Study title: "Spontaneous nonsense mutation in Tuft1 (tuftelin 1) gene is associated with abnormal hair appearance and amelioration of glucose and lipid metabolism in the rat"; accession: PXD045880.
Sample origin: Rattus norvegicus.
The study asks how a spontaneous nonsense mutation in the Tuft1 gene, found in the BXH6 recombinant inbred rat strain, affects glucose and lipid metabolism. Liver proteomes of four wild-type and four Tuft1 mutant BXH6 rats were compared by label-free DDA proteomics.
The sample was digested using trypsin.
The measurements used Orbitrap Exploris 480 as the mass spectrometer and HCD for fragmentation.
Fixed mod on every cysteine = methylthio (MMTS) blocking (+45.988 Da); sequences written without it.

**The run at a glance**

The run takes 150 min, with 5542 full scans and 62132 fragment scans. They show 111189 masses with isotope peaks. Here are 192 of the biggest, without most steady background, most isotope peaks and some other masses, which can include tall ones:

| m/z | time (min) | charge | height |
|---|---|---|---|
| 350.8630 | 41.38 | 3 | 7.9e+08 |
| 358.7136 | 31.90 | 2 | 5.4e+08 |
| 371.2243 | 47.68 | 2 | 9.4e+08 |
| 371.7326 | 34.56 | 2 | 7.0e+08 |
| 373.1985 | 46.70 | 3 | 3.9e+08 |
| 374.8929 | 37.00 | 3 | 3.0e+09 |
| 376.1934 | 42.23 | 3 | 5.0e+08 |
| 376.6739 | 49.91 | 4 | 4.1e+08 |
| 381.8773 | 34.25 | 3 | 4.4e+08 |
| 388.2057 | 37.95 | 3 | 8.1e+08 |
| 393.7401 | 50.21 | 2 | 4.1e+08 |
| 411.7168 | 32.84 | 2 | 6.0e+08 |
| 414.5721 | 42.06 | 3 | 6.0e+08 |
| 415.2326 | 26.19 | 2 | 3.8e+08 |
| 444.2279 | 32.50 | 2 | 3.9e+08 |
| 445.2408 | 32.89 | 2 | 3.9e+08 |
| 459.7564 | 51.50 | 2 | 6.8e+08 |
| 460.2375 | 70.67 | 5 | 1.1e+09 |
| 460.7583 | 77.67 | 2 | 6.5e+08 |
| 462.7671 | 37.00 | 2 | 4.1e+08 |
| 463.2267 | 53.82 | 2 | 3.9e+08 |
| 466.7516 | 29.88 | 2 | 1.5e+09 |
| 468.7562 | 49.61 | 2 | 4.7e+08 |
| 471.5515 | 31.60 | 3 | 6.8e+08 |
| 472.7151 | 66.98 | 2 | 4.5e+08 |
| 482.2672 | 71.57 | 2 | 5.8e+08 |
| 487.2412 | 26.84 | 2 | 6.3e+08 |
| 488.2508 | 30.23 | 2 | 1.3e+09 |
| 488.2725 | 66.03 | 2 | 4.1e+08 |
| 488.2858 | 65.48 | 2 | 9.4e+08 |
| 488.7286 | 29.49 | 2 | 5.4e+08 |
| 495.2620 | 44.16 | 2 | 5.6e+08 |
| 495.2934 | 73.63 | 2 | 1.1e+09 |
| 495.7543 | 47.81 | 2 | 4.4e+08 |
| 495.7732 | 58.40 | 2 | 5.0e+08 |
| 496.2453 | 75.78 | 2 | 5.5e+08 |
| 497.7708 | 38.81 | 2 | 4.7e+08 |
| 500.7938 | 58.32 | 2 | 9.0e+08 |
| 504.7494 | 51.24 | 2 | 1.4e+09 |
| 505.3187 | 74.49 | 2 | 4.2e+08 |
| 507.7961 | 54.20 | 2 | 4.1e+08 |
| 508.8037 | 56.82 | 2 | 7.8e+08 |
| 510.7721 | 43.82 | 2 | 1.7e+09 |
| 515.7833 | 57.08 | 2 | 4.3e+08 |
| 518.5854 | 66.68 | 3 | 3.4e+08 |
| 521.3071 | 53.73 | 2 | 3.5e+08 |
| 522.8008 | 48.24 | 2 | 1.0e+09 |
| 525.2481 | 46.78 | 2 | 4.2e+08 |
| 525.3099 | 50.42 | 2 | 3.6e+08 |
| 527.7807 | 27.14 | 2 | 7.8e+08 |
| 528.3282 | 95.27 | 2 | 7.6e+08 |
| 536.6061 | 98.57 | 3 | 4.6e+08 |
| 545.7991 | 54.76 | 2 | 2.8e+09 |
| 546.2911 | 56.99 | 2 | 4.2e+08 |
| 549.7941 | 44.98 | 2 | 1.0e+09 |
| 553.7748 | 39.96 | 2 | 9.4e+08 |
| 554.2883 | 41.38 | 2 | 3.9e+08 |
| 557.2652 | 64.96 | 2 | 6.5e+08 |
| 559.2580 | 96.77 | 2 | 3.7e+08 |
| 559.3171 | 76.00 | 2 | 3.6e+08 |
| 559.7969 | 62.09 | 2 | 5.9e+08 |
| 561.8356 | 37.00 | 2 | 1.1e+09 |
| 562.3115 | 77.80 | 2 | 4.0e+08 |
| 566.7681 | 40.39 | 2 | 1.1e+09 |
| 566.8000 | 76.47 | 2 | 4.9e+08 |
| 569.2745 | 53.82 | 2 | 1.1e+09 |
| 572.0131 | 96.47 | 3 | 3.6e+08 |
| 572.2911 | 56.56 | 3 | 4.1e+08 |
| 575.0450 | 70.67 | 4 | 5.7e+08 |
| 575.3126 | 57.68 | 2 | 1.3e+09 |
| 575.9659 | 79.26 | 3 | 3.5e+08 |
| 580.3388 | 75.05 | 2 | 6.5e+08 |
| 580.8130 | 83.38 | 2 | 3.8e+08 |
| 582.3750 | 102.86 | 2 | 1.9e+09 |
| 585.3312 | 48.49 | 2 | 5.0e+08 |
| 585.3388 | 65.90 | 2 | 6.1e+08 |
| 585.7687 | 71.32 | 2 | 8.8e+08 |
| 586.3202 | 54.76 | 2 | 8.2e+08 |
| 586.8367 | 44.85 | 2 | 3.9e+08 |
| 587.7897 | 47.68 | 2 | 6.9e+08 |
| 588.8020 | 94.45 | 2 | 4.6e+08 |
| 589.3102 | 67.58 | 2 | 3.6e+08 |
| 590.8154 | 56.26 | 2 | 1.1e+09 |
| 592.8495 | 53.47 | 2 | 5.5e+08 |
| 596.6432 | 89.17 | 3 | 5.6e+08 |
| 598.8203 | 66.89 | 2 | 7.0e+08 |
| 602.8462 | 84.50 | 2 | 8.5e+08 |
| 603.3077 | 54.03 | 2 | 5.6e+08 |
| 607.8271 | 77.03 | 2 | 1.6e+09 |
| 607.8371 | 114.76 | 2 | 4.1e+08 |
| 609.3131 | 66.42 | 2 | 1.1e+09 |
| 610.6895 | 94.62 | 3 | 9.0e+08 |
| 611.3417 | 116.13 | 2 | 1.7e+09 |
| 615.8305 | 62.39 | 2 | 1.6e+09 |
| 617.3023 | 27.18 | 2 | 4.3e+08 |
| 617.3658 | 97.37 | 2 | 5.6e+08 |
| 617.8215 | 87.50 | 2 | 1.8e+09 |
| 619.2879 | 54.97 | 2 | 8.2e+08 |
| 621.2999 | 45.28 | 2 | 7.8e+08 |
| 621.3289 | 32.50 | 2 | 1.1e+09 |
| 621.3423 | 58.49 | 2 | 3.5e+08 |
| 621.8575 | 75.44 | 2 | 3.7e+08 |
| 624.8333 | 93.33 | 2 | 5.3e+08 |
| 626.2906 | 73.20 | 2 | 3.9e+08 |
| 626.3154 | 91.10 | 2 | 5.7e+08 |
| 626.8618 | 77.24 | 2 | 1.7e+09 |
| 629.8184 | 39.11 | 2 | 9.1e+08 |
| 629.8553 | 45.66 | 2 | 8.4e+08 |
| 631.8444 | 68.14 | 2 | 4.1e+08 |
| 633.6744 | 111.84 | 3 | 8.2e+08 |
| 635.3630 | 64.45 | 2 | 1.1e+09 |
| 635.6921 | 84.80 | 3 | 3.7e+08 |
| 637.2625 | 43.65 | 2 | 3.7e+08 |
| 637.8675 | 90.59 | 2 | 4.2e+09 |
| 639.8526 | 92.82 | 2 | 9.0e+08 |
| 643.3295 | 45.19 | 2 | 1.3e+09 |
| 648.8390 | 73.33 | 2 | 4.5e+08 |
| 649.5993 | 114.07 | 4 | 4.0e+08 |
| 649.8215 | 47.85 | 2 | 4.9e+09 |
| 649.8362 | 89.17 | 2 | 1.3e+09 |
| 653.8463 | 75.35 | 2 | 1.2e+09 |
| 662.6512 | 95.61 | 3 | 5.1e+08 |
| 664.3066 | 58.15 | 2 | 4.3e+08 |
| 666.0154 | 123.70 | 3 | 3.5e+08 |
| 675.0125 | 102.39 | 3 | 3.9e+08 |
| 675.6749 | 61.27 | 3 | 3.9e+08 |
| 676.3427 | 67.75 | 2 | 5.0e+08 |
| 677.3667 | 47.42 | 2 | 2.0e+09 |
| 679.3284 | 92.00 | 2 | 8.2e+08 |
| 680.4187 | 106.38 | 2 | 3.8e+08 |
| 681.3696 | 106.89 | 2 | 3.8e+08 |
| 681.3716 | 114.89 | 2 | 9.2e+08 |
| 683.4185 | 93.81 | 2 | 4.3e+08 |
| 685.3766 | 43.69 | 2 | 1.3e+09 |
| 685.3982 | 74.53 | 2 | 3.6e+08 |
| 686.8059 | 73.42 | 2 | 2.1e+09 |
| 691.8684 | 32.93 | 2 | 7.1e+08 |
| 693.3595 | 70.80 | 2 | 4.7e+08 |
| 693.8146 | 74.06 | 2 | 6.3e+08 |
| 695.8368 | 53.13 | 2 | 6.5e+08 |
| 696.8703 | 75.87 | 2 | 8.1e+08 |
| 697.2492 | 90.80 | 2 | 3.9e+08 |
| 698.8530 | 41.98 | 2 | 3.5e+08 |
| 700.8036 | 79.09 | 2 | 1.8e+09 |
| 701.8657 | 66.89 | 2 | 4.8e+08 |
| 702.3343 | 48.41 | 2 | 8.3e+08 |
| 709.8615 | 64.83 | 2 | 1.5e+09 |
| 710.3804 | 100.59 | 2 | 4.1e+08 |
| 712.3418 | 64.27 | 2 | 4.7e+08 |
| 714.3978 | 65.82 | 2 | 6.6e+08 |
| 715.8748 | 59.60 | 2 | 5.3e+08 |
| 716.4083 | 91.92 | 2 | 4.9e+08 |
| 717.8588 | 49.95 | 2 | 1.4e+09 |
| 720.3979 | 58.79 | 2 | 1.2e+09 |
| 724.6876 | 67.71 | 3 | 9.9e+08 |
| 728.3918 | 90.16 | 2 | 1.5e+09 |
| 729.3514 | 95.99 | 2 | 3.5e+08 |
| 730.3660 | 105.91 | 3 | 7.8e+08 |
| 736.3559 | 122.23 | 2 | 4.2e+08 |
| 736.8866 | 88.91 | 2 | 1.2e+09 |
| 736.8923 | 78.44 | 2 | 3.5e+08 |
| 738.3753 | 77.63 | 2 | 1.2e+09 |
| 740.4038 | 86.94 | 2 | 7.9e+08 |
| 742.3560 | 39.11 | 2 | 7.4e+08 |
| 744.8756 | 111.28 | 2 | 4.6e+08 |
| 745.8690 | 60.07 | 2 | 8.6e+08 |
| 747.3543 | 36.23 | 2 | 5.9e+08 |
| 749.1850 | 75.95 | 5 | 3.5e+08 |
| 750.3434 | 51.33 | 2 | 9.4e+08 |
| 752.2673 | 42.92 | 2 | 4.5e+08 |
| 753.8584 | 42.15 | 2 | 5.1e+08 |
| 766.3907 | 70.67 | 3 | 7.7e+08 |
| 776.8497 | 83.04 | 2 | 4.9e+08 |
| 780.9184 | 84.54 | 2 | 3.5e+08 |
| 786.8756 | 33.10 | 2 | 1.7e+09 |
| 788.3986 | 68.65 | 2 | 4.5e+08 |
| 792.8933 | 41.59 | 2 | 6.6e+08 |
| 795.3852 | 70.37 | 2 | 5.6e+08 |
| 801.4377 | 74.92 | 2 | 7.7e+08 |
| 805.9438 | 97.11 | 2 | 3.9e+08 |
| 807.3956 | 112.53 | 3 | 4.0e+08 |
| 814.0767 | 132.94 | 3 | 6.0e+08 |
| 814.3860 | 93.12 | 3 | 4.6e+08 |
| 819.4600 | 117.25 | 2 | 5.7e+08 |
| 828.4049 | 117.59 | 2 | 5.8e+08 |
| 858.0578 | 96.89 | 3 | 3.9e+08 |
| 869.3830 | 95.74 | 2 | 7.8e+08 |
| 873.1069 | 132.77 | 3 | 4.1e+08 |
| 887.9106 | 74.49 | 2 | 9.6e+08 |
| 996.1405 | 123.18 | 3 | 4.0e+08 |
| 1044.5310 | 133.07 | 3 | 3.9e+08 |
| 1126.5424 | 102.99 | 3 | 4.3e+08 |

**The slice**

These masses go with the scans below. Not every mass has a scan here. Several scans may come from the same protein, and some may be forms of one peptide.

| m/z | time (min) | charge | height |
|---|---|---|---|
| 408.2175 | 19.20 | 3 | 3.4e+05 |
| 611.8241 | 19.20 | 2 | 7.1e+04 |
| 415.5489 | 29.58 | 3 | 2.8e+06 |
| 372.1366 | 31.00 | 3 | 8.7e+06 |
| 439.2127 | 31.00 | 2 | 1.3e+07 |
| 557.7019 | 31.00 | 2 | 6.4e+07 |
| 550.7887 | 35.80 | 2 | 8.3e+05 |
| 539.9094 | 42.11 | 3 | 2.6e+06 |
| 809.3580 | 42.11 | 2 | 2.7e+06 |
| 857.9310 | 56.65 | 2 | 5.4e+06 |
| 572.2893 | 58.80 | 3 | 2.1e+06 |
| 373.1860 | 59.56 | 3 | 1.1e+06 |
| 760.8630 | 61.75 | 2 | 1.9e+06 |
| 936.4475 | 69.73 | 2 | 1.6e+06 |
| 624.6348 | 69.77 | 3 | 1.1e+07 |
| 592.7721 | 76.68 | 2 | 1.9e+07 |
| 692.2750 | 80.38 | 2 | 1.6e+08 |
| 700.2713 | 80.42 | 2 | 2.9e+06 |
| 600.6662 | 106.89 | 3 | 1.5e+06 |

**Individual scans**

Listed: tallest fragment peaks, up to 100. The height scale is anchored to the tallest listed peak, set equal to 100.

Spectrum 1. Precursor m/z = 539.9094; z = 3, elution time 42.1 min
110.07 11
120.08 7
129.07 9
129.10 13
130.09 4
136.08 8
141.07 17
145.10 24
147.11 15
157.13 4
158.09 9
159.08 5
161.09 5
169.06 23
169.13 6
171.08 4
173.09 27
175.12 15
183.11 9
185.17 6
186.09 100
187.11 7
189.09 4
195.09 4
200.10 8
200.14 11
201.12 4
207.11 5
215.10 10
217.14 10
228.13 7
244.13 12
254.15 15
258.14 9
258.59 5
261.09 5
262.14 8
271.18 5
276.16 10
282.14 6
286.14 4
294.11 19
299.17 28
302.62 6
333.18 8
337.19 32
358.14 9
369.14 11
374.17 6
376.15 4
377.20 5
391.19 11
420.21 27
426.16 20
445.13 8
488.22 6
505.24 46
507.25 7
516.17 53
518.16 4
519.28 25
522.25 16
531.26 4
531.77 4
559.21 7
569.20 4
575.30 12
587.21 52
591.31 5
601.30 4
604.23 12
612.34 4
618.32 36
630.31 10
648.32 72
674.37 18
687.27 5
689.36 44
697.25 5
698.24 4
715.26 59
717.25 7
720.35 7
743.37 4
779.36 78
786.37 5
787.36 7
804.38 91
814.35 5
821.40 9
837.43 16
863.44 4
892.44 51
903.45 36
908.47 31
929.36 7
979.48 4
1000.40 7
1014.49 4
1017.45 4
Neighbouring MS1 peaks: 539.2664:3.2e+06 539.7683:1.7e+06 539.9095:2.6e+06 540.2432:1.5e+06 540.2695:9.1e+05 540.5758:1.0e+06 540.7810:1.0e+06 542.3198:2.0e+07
Proposed peptide: HGTCAAQVDALNSER
Estimated probability: 0.99
Also possible: nothing close
Fragment annotation: 175.12 y(1), 391.19 y(3), 505.24 y(4), 618.32 y(5), 689.36 y(6), 804.38 y(7), 903.45 y(8), 195.09 b(2), 445.13 b(4), 516.17 b(5), 258.59 b(5)^2, 587.21 b(6), 294.11 b(6)^2, 715.26 b(7), 358.14 b(7)^2, 929.36 b(9), 1000.40 b(10), 158.09 y(1)-NH3, 601.30 y(5)-NH3, 786.37 y(7)-H2O, 787.36 y(7)-NH3, 1014.49 y(9)-NH3, 507.25 y(9)-H2O^2, 569.20 b(6)-H2O, 697.25 b(7)-H2O, 698.24 b(7)-NH3, 559.21 a(6), 687.27 a(7), 286.14 VDA internal, 299.17 AQV internal, 110.07 imm(H)

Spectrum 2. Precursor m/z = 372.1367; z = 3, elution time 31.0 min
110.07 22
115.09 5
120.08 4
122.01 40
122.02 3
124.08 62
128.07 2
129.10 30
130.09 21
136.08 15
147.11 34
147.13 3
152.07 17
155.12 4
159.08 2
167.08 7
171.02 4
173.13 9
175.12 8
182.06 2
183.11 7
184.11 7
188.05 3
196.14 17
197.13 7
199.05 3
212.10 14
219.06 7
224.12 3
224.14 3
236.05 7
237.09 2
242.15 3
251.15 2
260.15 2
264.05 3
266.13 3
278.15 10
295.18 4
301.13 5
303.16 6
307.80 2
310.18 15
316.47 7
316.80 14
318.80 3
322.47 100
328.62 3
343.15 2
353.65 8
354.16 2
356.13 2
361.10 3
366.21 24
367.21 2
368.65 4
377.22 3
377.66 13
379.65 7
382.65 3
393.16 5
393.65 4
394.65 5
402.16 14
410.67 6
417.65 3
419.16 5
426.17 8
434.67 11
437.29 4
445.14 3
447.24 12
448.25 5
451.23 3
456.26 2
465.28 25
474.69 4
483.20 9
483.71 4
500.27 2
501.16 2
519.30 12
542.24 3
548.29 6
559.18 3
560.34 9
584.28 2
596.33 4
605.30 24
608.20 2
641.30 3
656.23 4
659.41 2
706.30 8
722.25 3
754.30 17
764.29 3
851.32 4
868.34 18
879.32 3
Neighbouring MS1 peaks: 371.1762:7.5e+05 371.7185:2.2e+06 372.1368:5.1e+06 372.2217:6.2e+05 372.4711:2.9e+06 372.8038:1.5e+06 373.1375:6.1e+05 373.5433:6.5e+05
Proposed peptide: CPNCGTHYK
Estimated probability: 0.99
Also possible: nothing close
Fragment annotation: 147.11 y(1), 310.18 y(2), 447.24 y(3), 224.12 y(3)^2, 548.29 y(4), 605.30 y(5), 303.16 y(5)^2, 754.30 y(6), 377.66 y(6)^2, 868.34 y(7), 434.67 y(7)^2, 483.20 y(8)^2, 322.47 y(8)^3, 361.10 b(3), 129.10 y(1)-H2O, 130.09 y(1)-NH3, 266.13 y(4)-NH3^2, 368.65 y(6)-H2O^2, 851.32 y(7)-NH3, 426.17 y(7)-NH3^2, 474.69 y(8)-NH3^2, 122.01 a(1), 219.06 a(2), 656.23 PNCGTH internal, 110.07 imm(H), 136.08 imm(Y)

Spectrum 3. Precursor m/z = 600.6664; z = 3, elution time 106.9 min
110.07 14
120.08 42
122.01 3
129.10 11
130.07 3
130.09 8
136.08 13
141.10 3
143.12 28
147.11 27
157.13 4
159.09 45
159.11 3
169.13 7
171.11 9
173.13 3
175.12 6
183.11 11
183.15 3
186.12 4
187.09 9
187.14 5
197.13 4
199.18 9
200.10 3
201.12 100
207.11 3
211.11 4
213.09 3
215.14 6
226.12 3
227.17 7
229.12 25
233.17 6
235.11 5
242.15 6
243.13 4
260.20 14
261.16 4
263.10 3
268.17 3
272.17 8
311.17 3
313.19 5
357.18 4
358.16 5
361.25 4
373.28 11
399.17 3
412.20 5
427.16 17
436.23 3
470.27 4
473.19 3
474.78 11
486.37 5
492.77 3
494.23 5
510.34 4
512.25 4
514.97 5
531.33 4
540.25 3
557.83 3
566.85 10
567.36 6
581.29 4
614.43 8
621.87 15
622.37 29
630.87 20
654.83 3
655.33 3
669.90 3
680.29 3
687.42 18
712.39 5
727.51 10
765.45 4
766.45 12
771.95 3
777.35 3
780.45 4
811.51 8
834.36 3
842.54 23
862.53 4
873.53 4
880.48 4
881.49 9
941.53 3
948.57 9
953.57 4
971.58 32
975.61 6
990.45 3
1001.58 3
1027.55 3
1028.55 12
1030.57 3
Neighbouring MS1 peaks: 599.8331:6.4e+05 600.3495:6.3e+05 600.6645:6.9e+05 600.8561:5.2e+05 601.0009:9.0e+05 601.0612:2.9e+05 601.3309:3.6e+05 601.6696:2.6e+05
Proposed peptide: (pyro)-QEWIQAIHSTIHLLK
Estimated probability: 0.99
Also possible: nothing close
Fragment annotation: 147.11 y(1), 260.20 y(2), 373.28 y(3), 187.14 y(3)^2, 510.34 y(4), 811.51 y(7), 948.57 y(8), 474.78 y(8)^2, 531.33 y(9)^2, 566.85 y(10)^2, 630.87 y(11)^2, 687.42 y(12)^2, 780.45 y(13)^2, 427.16 b(3), 540.25 b(4), 129.10 y(1)-H2O, 130.09 y(1)-NH3, 621.87 y(11)-H2O^2, 622.37 y(11)-NH3^2, 771.95 y(13)-NH3^2, 213.09 a(2), 399.17 a(3), 512.25 a(4), 313.19 IQA internal, 110.07 imm(H), 159.09 imm(W)
Probably co-isolated: DLEDLQILIK (2+, m/z 600.35): 229.12 b(2), 358.16 b(3), 473.19 b(4), 486.37 y(4), 727.51 y(6), 842.54 y(7), 971.58 y(8)

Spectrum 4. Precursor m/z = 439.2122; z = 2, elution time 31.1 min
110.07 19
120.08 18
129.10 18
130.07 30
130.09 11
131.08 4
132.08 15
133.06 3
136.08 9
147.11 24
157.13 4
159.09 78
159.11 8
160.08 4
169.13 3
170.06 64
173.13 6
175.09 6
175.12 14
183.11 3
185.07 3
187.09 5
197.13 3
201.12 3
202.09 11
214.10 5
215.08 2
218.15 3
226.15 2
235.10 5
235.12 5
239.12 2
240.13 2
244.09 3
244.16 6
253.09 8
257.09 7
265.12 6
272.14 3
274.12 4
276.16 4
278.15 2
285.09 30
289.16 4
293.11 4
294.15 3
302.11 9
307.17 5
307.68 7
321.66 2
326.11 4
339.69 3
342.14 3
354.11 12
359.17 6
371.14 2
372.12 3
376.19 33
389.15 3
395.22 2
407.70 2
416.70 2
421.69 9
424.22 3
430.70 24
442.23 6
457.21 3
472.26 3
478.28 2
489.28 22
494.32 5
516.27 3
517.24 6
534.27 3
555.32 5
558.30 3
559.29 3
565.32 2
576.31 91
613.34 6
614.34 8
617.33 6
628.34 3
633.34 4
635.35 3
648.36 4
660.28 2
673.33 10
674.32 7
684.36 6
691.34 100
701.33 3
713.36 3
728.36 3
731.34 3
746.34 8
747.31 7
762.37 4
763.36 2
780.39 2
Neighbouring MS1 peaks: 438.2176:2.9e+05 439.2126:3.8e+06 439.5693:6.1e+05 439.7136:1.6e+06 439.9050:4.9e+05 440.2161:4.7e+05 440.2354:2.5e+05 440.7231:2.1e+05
Proposed peptide: WDSISNR
Estimated probability: 0.99
Also possible: nothing close
Fragment annotation: 175.12 y(1), 289.16 y(2), 376.19 y(3), 489.28 y(4), 576.31 y(5), 691.34 y(6), 302.11 b(2), 389.15 b(3), 272.14 y(2)-NH3, 359.17 y(3)-NH3, 558.30 y(5)-H2O, 673.33 y(6)-H2O, 371.14 b(3)-H2O, 274.12 a(2), 430.70 precursor-NH3^2, 173.13 SI-CO internal, 183.11 SI-H2O internal, 201.12 SI internal, 159.09 imm(W)

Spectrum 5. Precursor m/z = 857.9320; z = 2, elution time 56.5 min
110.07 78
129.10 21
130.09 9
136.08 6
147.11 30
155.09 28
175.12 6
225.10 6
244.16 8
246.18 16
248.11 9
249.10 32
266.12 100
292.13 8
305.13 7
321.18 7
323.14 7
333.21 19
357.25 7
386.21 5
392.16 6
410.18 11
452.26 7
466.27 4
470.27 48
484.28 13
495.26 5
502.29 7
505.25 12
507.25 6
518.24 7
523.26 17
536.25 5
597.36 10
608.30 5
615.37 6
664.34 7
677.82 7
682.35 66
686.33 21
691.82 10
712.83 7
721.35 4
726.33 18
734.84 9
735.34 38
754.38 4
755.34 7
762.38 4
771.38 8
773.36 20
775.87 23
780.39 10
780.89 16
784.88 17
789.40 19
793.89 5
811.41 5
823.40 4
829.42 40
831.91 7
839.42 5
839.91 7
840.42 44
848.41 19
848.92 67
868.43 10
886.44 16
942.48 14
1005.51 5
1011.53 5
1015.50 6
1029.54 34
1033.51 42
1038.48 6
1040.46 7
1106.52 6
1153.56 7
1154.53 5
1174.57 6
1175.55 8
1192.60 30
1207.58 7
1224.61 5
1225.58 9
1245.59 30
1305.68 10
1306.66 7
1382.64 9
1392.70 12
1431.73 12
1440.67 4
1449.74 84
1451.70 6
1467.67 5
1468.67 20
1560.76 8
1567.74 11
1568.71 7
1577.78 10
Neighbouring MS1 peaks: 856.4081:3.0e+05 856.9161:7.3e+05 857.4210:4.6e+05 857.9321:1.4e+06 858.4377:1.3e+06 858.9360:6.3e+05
Proposed peptide: HQGSLYSLFPDHSVK
Estimated probability: 0.99
Also possible: nothing close
Fragment annotation: 147.11 y(1), 246.18 y(2), 333.21 y(3), 470.27 y(4), 682.35 y(6), 829.42 y(7), 1029.54 y(9), 1192.60 y(10), 1305.68 y(11), 1392.70 y(12), 1449.74 y(13), 1577.78 y(14), 789.40 y(14)^2, 266.12 b(2), 323.14 b(3), 410.18 b(4), 523.26 b(5), 686.33 b(6), 773.36 b(7), 886.44 b(8), 1033.51 b(9), 1245.59 b(11), 1382.64 b(12), 691.82 b(12)^2, 735.34 b(13)^2, 784.88 b(14)^2, 129.10 y(1)-H2O, 130.09 y(1)-NH3, 452.26 y(4)-H2O, 664.34 y(6)-H2O, 811.41 y(7)-H2O, 1011.53 y(9)-H2O, 1174.57 y(10)-H2O, 1431.73 y(13)-H2O, 1560.76 y(14)-NH3, 780.39 y(14)-H2O^2, 780.89 y(14)-NH3^2, 248.11 b(2)-H2O, 249.10 b(2)-NH3, 305.13 b(3)-H2O, 505.25 b(5)-H2O, 755.34 b(7)-H2O, 868.43 b(8)-H2O, 1015.50 b(9)-H2O, 726.33 b(13)-H2O^2, 775.87 b(14)-H2O^2, 495.26 a(5), 848.92 precursor-H2O^2, 225.10 HS internal, 386.21 QGSL internal, 536.25 PDHSV internal, 110.07 imm(H), 136.08 imm(Y)

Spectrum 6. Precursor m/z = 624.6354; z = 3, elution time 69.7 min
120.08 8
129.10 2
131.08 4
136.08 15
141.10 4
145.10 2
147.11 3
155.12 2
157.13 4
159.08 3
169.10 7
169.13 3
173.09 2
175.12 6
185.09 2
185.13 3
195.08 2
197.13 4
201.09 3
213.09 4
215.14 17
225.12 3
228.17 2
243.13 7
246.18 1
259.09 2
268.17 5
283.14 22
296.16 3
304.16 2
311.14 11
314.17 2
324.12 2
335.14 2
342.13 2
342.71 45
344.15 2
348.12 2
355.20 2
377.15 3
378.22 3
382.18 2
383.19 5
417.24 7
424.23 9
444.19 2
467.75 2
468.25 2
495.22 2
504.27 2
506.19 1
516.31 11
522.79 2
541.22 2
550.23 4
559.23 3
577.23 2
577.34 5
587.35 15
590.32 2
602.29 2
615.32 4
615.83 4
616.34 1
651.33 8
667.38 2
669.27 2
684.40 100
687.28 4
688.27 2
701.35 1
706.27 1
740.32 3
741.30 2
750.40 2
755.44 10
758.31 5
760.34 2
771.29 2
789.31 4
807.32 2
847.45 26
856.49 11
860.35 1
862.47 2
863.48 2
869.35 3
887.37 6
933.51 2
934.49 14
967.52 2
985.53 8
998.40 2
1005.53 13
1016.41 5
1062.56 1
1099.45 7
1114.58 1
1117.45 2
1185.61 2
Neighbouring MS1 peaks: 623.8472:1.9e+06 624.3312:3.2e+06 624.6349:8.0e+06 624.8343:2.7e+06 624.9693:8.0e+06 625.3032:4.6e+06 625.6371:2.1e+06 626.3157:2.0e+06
Proposed peptide: YFAGTM(ox)AEETAPAVLER
Estimated probability: 0.99
Also possible: nothing close
Fragment annotation: 175.12 y(1), 304.16 y(2), 417.24 y(3), 516.31 y(4), 587.35 y(5), 684.40 y(6), 342.71 y(6)^2, 755.44 y(7), 378.22 y(7)^2, 856.49 y(8), 985.53 y(9), 1114.58 y(10), 1185.61 y(11), 311.14 b(2), 382.18 b(3), 687.28 b(6), 758.31 b(7), 887.37 b(8), 1016.41 b(9), 1117.45 b(10), 667.38 y(6)-NH3, 967.52 y(9)-H2O, 669.27 b(6)-H2O, 740.32 b(7)-H2O, 869.35 b(8)-H2O, 998.40 b(9)-H2O, 1099.45 b(10)-H2O, 283.14 a(2), 131.08 GT-CO internal, 141.10 AP-CO internal, 145.10 TA-CO internal, 159.08 GT internal, 169.10 AP internal, 173.09 TA internal, 201.09 AE internal, 259.09 EE internal, 268.17 PAV internal, 348.12 M(ox)AE internal, 377.15 AGTM(ox) internal, 120.08 imm(F), 136.08 imm(Y)
Probably co-isolated: ELASPVFEEVK (2+, m/z 624.33): 147.11 y(1), 243.13 b(2), 246.18 y(2), 314.17 b(3), 504.27 y(4), 651.33 y(5), 750.40 y(6), 847.45 y(7), 934.49 y(8), 1005.53 y(9)

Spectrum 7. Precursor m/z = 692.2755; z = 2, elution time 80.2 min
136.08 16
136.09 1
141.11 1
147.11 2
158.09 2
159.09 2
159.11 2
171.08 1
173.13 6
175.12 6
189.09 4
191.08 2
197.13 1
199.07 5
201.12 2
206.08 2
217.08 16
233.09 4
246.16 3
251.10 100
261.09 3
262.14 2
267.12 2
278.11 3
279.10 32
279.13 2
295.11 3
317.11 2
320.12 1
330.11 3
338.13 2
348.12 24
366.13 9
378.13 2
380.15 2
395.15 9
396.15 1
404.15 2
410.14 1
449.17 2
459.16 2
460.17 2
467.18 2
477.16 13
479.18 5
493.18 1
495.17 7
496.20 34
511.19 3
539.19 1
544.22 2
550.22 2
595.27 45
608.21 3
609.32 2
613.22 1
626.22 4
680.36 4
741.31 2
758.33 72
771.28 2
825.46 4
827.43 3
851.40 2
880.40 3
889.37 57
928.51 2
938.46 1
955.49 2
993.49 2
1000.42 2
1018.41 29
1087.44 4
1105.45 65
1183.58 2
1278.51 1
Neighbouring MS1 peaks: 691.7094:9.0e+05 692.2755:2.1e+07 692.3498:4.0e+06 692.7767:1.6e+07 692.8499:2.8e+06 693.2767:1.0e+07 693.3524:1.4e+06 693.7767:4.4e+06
Proposed peptide: DYSEMYVTCAR
Estimated probability: 0.99
Also possible: nothing close
Fragment annotation: 175.12 y(1), 246.16 y(2), 395.15 y(3), 496.20 y(4), 595.27 y(5), 758.33 y(6), 889.37 y(7), 1018.41 y(8), 1105.45 y(9), 279.10 b(2), 366.13 b(3), 495.17 b(4), 626.22 b(5), 158.09 y(1)-NH3, 378.13 y(3)-NH3, 479.18 y(4)-NH3, 741.31 y(6)-NH3, 1087.44 y(9)-H2O, 544.22 y(9)-H2O^2, 261.09 b(2)-H2O, 348.12 b(3)-H2O, 477.16 b(4)-H2O, 608.21 b(5)-H2O, 251.10 a(2), 338.13 a(3), 467.18 a(4), 173.13 VT-CO internal, 189.09 SE-CO internal, 199.07 SE-H2O internal, 201.12 VT internal, 217.08 SE internal, 267.12 MY-CO internal, 295.11 MY internal, 511.19 YSEM internal, 136.08 imm(Y)

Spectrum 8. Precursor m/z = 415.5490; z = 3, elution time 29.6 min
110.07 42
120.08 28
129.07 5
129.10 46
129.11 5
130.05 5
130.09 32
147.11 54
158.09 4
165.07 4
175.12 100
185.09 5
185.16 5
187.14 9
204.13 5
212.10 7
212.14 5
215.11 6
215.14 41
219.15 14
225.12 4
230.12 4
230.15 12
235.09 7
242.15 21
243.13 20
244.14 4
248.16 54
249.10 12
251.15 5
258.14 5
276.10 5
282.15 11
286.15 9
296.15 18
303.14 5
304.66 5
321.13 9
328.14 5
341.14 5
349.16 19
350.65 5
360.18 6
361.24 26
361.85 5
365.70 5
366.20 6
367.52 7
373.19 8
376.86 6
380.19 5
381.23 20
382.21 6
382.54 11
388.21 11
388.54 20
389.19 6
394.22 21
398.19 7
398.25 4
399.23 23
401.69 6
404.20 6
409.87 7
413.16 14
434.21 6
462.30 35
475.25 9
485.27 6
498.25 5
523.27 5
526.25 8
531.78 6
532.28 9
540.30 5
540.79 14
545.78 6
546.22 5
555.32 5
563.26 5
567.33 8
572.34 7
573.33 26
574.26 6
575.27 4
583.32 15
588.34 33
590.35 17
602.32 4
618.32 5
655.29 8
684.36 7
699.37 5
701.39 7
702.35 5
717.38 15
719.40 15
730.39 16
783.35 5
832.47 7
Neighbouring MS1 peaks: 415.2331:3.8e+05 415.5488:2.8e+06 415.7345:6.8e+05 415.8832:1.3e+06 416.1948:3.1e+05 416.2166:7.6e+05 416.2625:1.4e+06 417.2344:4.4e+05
Proposed peptide: M(ox)QHLEQTLTK
Estimated probability: 0.99
Also possible: nothing close
Fragment annotation: 147.11 y(1), 248.16 y(2), 361.24 y(3), 462.30 y(4), 590.35 y(5), 719.40 y(6), 832.47 y(7), 485.27 y(8)^2, 276.10 b(2), 413.16 b(3), 526.25 b(4), 655.29 b(5), 328.14 b(5)^2, 783.35 b(6), 129.10 y(1)-H2O, 130.09 y(1)-NH3, 230.15 y(2)-H2O, 572.34 y(5)-H2O, 573.33 y(5)-NH3, 701.39 y(6)-H2O, 540.30 y(9)-H2O^2, 540.79 y(9)-NH3^2, 212.10 b(2)-CH4SO, 349.16 b(3)-CH4SO, 498.25 a(4), 394.22 precursor-CH4SO^3, 409.87 precursor-NH3^3, 110.07 imm(H)

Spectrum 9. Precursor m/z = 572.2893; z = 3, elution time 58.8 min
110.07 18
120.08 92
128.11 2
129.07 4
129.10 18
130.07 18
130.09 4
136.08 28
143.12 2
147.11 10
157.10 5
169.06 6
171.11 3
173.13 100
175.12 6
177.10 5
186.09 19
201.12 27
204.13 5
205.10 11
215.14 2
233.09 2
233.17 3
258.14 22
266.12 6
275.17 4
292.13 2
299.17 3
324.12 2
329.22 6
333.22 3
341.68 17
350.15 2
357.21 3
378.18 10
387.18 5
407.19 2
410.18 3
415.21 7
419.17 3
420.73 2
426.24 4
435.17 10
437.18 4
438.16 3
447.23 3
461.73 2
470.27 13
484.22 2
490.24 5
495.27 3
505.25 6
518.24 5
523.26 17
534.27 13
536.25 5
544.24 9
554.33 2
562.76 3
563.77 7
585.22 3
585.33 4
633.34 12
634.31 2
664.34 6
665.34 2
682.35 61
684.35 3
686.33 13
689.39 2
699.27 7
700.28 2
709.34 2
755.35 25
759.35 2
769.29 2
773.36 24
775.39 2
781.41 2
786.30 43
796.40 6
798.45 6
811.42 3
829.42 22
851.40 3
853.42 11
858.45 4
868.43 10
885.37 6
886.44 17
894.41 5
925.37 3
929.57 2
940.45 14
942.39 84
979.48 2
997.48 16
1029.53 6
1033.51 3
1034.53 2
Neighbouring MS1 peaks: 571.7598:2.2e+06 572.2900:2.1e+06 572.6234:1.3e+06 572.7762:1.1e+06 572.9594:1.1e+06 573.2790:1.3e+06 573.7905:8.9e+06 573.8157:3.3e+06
Same neutral mass as scan 5, at another charge, but 2 min later. The peaks in common include scan 5's b(8), b(9), y(1), y(3), y(4), y(6), y(7) and y(9).
Proposed peptide: HQGSLYSLFPDHSVK
Estimated probability: 0.99
Also possible: nothing close
Fragment annotation: 147.11 y(1), 333.22 y(3), 470.27 y(4), 682.35 y(6), 341.68 y(6)^2, 829.42 y(7), 415.21 y(7)^2, 1029.53 y(9), 266.12 b(2), 410.18 b(4), 523.26 b(5), 686.33 b(6), 773.36 b(7), 387.18 b(7)^2, 886.44 b(8), 1033.51 b(9), 129.10 y(1)-H2O, 130.09 y(1)-NH3, 664.34 y(6)-H2O, 505.25 b(5)-H2O, 755.35 b(7)-H2O, 378.18 b(7)-H2O^2, 868.43 b(8)-H2O, 495.27 a(5), 858.45 a(8), 173.13 SL-CO internal, 186.09 QG internal, 201.12 SL internal, 258.14 GSL internal, 350.15 PDH internal, 437.18 PDHS internal, 536.25 PDHSV internal, 110.07 imm(H), 120.08 imm(F), 136.08 imm(Y)

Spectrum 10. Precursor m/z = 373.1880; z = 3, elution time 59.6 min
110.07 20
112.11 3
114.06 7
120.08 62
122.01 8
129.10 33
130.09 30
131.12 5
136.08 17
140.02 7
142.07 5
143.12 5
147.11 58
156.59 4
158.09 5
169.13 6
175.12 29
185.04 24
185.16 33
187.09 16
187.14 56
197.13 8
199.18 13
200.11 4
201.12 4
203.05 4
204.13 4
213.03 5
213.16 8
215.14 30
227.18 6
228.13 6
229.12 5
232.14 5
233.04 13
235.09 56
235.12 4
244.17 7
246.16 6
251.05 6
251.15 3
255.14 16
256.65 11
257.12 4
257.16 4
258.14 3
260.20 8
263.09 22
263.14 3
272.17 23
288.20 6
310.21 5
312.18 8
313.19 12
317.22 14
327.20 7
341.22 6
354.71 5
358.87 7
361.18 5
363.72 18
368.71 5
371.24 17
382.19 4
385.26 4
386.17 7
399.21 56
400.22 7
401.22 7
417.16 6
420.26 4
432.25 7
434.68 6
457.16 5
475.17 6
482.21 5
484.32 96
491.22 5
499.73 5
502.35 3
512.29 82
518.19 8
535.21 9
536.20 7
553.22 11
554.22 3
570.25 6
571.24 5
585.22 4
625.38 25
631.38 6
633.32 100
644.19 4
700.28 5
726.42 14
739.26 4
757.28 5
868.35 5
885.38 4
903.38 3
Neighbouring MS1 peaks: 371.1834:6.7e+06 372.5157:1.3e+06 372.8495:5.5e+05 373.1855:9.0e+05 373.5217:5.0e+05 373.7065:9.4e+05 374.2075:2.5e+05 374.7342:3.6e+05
Proposed peptide: ECLTLLSHR
Estimated probability: 0.99
Also possible: nothing close
Fragment annotation: 175.12 y(1), 312.18 y(2), 156.59 y(2)^2, 399.21 y(3), 200.11 y(3)^2, 512.29 y(4), 256.65 y(4)^2, 625.38 y(5), 313.19 y(5)^2, 726.42 y(6), 363.72 y(6)^2, 420.26 y(7)^2, 158.09 y(1)-NH3, 382.19 y(3)-NH3, 354.71 y(6)-H2O^2, 475.17 b(4)-H2O, 251.05 a(2), 110.07 imm(H)

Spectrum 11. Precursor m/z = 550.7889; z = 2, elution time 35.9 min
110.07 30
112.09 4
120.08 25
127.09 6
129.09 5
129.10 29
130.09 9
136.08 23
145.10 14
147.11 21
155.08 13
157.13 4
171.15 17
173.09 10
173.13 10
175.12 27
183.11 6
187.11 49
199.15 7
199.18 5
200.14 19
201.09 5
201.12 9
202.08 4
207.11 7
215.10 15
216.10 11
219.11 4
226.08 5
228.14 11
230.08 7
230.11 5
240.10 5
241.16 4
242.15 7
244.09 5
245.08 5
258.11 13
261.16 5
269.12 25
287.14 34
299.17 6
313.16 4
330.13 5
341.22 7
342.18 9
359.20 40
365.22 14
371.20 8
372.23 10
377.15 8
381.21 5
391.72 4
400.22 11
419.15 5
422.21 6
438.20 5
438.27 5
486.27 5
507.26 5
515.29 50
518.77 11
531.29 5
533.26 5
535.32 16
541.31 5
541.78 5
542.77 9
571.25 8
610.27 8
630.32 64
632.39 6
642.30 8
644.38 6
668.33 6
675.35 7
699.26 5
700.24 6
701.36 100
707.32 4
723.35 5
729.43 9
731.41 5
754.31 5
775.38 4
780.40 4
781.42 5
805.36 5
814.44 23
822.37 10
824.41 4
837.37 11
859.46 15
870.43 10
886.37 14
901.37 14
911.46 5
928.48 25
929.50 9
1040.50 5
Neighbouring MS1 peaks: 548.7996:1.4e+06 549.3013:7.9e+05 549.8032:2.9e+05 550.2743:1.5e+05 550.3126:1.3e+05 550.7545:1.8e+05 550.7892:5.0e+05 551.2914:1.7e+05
Proposed peptide: ATNLADGVPSR
Estimated probability: 0.99
Also possible: nothing close
Fragment annotation: 175.12 y(1), 359.20 y(3), 515.29 y(5), 630.32 y(6), 701.36 y(7), 814.44 y(8), 928.48 y(9), 173.09 b(2), 287.14 b(3), 400.22 b(4), 342.18 y(3)-NH3, 911.46 y(9)-NH3, 155.08 b(2)-H2O, 269.12 b(3)-H2O, 145.10 a(2), 372.23 a(4), 541.78 precursor-H2O^2, 244.09 ADG internal, 299.17 NLA internal, 112.09 imm(R-NH3)

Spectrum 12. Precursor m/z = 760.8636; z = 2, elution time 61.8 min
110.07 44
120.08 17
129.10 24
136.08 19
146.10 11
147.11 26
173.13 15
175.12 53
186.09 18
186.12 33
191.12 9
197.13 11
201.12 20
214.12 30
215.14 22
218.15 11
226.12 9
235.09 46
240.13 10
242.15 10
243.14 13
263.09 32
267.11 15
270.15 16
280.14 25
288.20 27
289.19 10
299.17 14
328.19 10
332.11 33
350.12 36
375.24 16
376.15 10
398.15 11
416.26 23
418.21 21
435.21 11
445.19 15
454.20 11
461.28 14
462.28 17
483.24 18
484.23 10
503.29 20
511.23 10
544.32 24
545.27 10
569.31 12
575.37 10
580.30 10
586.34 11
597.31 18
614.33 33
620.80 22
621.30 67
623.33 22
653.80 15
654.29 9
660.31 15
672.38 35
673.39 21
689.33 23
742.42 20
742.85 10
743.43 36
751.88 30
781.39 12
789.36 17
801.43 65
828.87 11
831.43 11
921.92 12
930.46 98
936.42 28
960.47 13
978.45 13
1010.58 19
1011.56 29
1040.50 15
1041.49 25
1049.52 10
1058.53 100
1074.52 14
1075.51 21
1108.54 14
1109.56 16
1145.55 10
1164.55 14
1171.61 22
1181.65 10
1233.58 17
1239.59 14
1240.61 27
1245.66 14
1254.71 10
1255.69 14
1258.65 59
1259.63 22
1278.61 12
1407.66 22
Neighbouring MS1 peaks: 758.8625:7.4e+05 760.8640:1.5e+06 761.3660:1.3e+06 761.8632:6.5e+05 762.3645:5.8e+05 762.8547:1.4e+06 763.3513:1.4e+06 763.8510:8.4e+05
Proposed peptide: ICSLQEEQQQLR
Estimated probability: 0.99
Also possible: nothing close
Fragment annotation: 175.12 y(1), 288.20 y(2), 416.26 y(3), 544.32 y(4), 672.38 y(5), 801.43 y(6), 930.46 y(7), 1058.53 y(8), 1171.61 y(9), 1258.65 y(10), 263.09 b(2), 350.12 b(3), 1040.50 y(8)-H2O, 1041.49 y(8)-NH3, 621.30 y(10)-NH3^2, 332.11 b(3)-H2O, 445.19 b(4)-H2O, 235.09 a(2)

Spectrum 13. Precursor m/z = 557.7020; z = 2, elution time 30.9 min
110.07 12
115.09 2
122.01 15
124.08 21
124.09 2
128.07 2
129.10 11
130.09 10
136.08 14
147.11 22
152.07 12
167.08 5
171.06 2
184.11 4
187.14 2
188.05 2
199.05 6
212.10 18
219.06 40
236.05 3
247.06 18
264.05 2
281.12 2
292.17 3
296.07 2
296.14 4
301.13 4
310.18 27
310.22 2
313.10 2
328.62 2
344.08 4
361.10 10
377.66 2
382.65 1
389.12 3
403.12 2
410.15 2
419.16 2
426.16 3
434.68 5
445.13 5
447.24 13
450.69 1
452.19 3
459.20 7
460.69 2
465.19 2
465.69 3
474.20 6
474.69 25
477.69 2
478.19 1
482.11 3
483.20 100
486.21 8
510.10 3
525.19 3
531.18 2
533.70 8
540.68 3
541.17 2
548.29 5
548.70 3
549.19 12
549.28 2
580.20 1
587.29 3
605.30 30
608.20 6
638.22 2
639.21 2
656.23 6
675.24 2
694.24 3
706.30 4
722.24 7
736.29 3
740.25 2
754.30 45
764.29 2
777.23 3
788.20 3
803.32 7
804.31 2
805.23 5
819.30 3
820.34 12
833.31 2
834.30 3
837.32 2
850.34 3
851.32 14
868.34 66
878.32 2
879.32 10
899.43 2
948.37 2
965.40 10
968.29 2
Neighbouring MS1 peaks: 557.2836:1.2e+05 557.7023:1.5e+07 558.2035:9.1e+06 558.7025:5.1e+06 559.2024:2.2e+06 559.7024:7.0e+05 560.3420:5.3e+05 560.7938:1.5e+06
The same neutral mass as scan 2, at another charge and at about the same time. The peaks in common include scan 2's y(3), y(4), y(5), y(6), y(6)^2, y(7), y(7)^2 and y(8)^2.
Proposed peptide: CPNCGTHYK
Estimated probability: 0.99
Also possible: nothing close
Fragment annotation: 147.11 y(1), 310.18 y(2), 447.24 y(3), 548.29 y(4), 605.30 y(5), 754.30 y(6), 377.66 y(6)^2, 868.34 y(7), 434.68 y(7)^2, 965.40 y(8), 483.20 y(8)^2, 247.06 b(2), 361.10 b(3), 510.10 b(4), 805.23 b(7), 403.12 b(7)^2, 968.29 b(8), 129.10 y(1)-H2O, 130.09 y(1)-NH3, 292.17 y(2)-H2O, 587.29 y(5)-H2O, 736.29 y(6)-H2O, 850.34 y(7)-H2O, 851.32 y(7)-NH3, 426.16 y(7)-NH3^2, 948.37 y(8)-NH3, 474.20 y(8)-H2O^2, 474.69 y(8)-NH3^2, 344.08 b(3)-NH3, 788.20 b(7)-NH3, 122.01 a(1), 219.06 a(2), 482.11 a(4), 777.23 a(7), 548.70 precursor-H2O^2, 549.19 precursor-NH3^2, 184.11 PN-CO internal, 212.10 PN internal, 236.05 NC-CO internal, 264.05 NC internal, 296.14 GTH internal, 301.13 HY internal, 445.13 CGTH internal, 459.20 GTHY internal, 656.23 PNCGTH internal, 110.07 imm(H), 136.08 imm(Y)

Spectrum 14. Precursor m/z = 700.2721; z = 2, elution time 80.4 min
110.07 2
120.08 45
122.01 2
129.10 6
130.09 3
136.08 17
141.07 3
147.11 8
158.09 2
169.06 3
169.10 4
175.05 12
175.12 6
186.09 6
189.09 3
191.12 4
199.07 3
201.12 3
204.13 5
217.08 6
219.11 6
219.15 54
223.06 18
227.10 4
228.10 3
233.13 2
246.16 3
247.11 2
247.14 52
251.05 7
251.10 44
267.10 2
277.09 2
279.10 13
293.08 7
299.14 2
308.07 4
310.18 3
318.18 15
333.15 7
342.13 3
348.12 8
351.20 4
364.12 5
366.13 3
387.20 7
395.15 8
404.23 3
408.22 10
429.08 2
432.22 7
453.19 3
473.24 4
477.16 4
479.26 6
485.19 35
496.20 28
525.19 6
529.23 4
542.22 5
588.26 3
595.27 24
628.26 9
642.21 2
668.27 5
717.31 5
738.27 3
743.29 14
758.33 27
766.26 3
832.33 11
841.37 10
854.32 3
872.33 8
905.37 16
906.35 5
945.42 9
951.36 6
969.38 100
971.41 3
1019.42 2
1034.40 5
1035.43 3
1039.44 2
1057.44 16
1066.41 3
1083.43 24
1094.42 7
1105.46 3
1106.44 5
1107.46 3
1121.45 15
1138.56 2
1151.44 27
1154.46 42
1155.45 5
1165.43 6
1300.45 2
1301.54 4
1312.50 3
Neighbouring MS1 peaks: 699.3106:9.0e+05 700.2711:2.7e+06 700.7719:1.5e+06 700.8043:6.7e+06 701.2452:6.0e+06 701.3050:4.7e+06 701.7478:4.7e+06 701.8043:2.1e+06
Against scan 7, the neutral mass is about 15.99 Da heavier. Recurring here: that scan's b(2), b(3), y(1), y(2), y(3), y(4), y(5) and y(6). Moved by the same mass: scan 7's b(5) to 642.21, y(7) to 905.37, y(8) to 1034.40, y(9) to 1121.45.
Proposed peptide: DYSEM(ox)YVTCAR
Estimated probability: 0.99
Also possible: nothing close
Fragment annotation: 175.12 y(1), 246.16 y(2), 395.15 y(3), 496.20 y(4), 595.27 y(5), 758.33 y(6), 905.37 y(7), 453.19 y(7)^2, 1034.40 y(8), 1121.45 y(9), 279.10 b(2), 366.13 b(3), 642.21 b(5), 158.09 y(1)-NH3, 841.37 y(7)-CH4SO, 1057.44 y(9)-CH4SO, 348.12 b(3)-H2O, 477.16 b(4)-H2O, 251.10 a(2), 668.27 precursor-CH4SO^2, 364.12 SEM(ox) internal, 136.08 imm(Y)
Probably co-isolated: VFANPEDCAGFGK (2+, m/z 700.80): 147.11 y(1), 204.13 y(2), 247.14 b(2), 318.18 b(3), 351.20 y(3), 408.22 y(4), 432.22 b(4), 479.26 y(5), 628.26 y(6), 743.29 y(7), 872.33 y(8), 969.38 y(9), 1083.43 y(10), 1154.46 y(11), 1301.54 y(12)

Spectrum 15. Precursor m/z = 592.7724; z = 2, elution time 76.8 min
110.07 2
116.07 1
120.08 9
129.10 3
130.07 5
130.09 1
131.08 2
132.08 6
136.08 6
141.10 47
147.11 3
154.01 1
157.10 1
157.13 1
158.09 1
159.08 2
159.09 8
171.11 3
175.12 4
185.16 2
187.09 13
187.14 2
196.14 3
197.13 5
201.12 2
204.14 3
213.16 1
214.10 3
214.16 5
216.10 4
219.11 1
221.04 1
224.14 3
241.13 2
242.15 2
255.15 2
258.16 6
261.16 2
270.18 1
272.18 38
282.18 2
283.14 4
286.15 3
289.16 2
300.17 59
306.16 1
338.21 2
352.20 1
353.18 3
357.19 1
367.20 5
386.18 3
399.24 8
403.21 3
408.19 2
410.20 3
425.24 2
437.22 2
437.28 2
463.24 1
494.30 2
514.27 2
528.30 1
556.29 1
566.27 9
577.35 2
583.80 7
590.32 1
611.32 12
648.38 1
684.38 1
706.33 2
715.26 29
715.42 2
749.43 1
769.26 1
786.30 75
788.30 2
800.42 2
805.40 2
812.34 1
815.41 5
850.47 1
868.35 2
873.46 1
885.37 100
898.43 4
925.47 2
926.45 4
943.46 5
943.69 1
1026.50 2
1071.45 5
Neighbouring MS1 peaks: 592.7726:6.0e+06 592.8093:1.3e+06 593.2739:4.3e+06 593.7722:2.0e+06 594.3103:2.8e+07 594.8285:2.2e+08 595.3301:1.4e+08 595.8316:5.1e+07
Proposed peptide: LWVACYNGGR
Estimated probability: 0.99
Also possible: nothing close
Fragment annotation: 175.12 y(1), 289.16 y(3), 403.21 y(4), 566.27 y(5), 715.26 y(6), 786.30 y(7), 885.37 y(8), 1071.45 y(9), 300.17 b(2), 399.24 b(3), 158.09 y(1)-NH3, 386.18 y(4)-NH3, 868.35 y(8)-NH3, 272.18 a(2), 171.11 VA internal, 221.04 AC internal, 258.16 WV-CO internal, 286.15 WV internal, 357.19 WVA internal, 136.08 imm(Y), 159.09 imm(W)
Probably co-isolated: SAGACTAAAFLR (2+, m/z 592.78): 159.08 b(2), 216.10 b(3), 577.35 y(5), 648.38 y(6), 749.43 y(7), 898.43 y(8)

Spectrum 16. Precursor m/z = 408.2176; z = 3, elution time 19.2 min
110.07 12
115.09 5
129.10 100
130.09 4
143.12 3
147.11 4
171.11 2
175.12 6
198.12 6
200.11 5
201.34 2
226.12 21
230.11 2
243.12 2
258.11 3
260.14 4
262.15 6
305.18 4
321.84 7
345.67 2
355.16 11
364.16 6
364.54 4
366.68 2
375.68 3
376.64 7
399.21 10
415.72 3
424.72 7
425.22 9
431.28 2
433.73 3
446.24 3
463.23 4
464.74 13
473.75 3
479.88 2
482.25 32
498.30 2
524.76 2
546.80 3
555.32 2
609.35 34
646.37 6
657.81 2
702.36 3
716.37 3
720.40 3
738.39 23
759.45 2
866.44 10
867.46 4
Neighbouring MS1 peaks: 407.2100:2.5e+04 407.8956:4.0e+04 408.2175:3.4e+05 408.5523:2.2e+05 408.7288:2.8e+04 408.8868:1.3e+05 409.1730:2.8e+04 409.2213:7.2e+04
Proposed peptide: MKPQEPIHSR
Estimated probability: 0.99
Also possible: nothing close
Fragment annotation: 175.12 y(1), 262.15 y(2), 399.21 y(3), 200.11 y(3)^2, 609.35 y(5), 305.18 y(5)^2, 738.39 y(6), 866.44 y(7), 433.73 y(7)^2, 482.25 y(8)^2, 321.84 y(8)^3, 364.54 y(9)^3, 260.14 b(2), 424.72 y(7)-H2O^2, 425.22 y(7)-NH3^2, 473.75 y(8)-NH3^2, 243.12 b(2)-NH3, 198.12 PQ-CO internal, 226.12 PQ internal, 230.11 QE-CO internal, 258.11 QE internal, 355.16 PQE internal, 702.36 PQEPIH internal, 110.07 imm(H)

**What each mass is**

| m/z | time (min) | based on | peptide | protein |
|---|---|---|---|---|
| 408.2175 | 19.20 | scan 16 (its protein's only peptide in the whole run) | MKPQEPIHSR | Mtmr2 (rests on one peptide) |
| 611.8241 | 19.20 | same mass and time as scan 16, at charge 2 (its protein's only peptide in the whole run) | MKPQEPIHSR | Mtmr2 (rests on one peptide) |
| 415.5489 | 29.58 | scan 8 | M(ox)QHLEQTLTK | Serpina1 |
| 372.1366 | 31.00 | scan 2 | CPNCGTHYK | Cox5b |
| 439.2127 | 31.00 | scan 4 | WDSISNR | Rgn |
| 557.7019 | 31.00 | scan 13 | CPNCGTHYK | Cox5b |
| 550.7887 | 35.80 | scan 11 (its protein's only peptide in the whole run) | ATNLADGVPSR | RCG47024 (A6KUG9) (rests on one peptide) |
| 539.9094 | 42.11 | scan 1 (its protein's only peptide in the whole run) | HGTCAAQVDALNSER | Rnaset2 (rests on one peptide) |
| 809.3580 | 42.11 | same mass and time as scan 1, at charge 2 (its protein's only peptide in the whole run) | HGTCAAQVDALNSER | Rnaset2 (rests on one peptide) |
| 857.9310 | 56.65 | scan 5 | HQGSLYSLFPDHSVK | Rgn |
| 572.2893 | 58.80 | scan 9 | HQGSLYSLFPDHSVK | Rgn |
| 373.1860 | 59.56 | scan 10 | ECLTLLSHR | Mtx1 |
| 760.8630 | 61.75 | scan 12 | ICSLQEEQQQLR | Rufy1 |
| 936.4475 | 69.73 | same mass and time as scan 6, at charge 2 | YFAGTM(ox)AEETAPAVLER | Rgn |
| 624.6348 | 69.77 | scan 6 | YFAGTM(ox)AEETAPAVLER | Rgn |
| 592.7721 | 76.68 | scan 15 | LWVACYNGGR | Rgn |
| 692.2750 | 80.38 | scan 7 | DYSEMYVTCAR | Rgn |
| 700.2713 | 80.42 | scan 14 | DYSEM(ox)YVTCAR | Rgn |
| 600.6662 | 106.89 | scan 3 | (pyro)-QEWIQAIHSTIHLLK | Swap70 |

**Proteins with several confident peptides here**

- Scans 4, 5, 6, 7, 9, 14 and 15: 5 peptides of Regucalcin (Rgn, Q03336). These scans cover residues 42-48, 113-144, 214-223 and 254-264 of its 299 residues.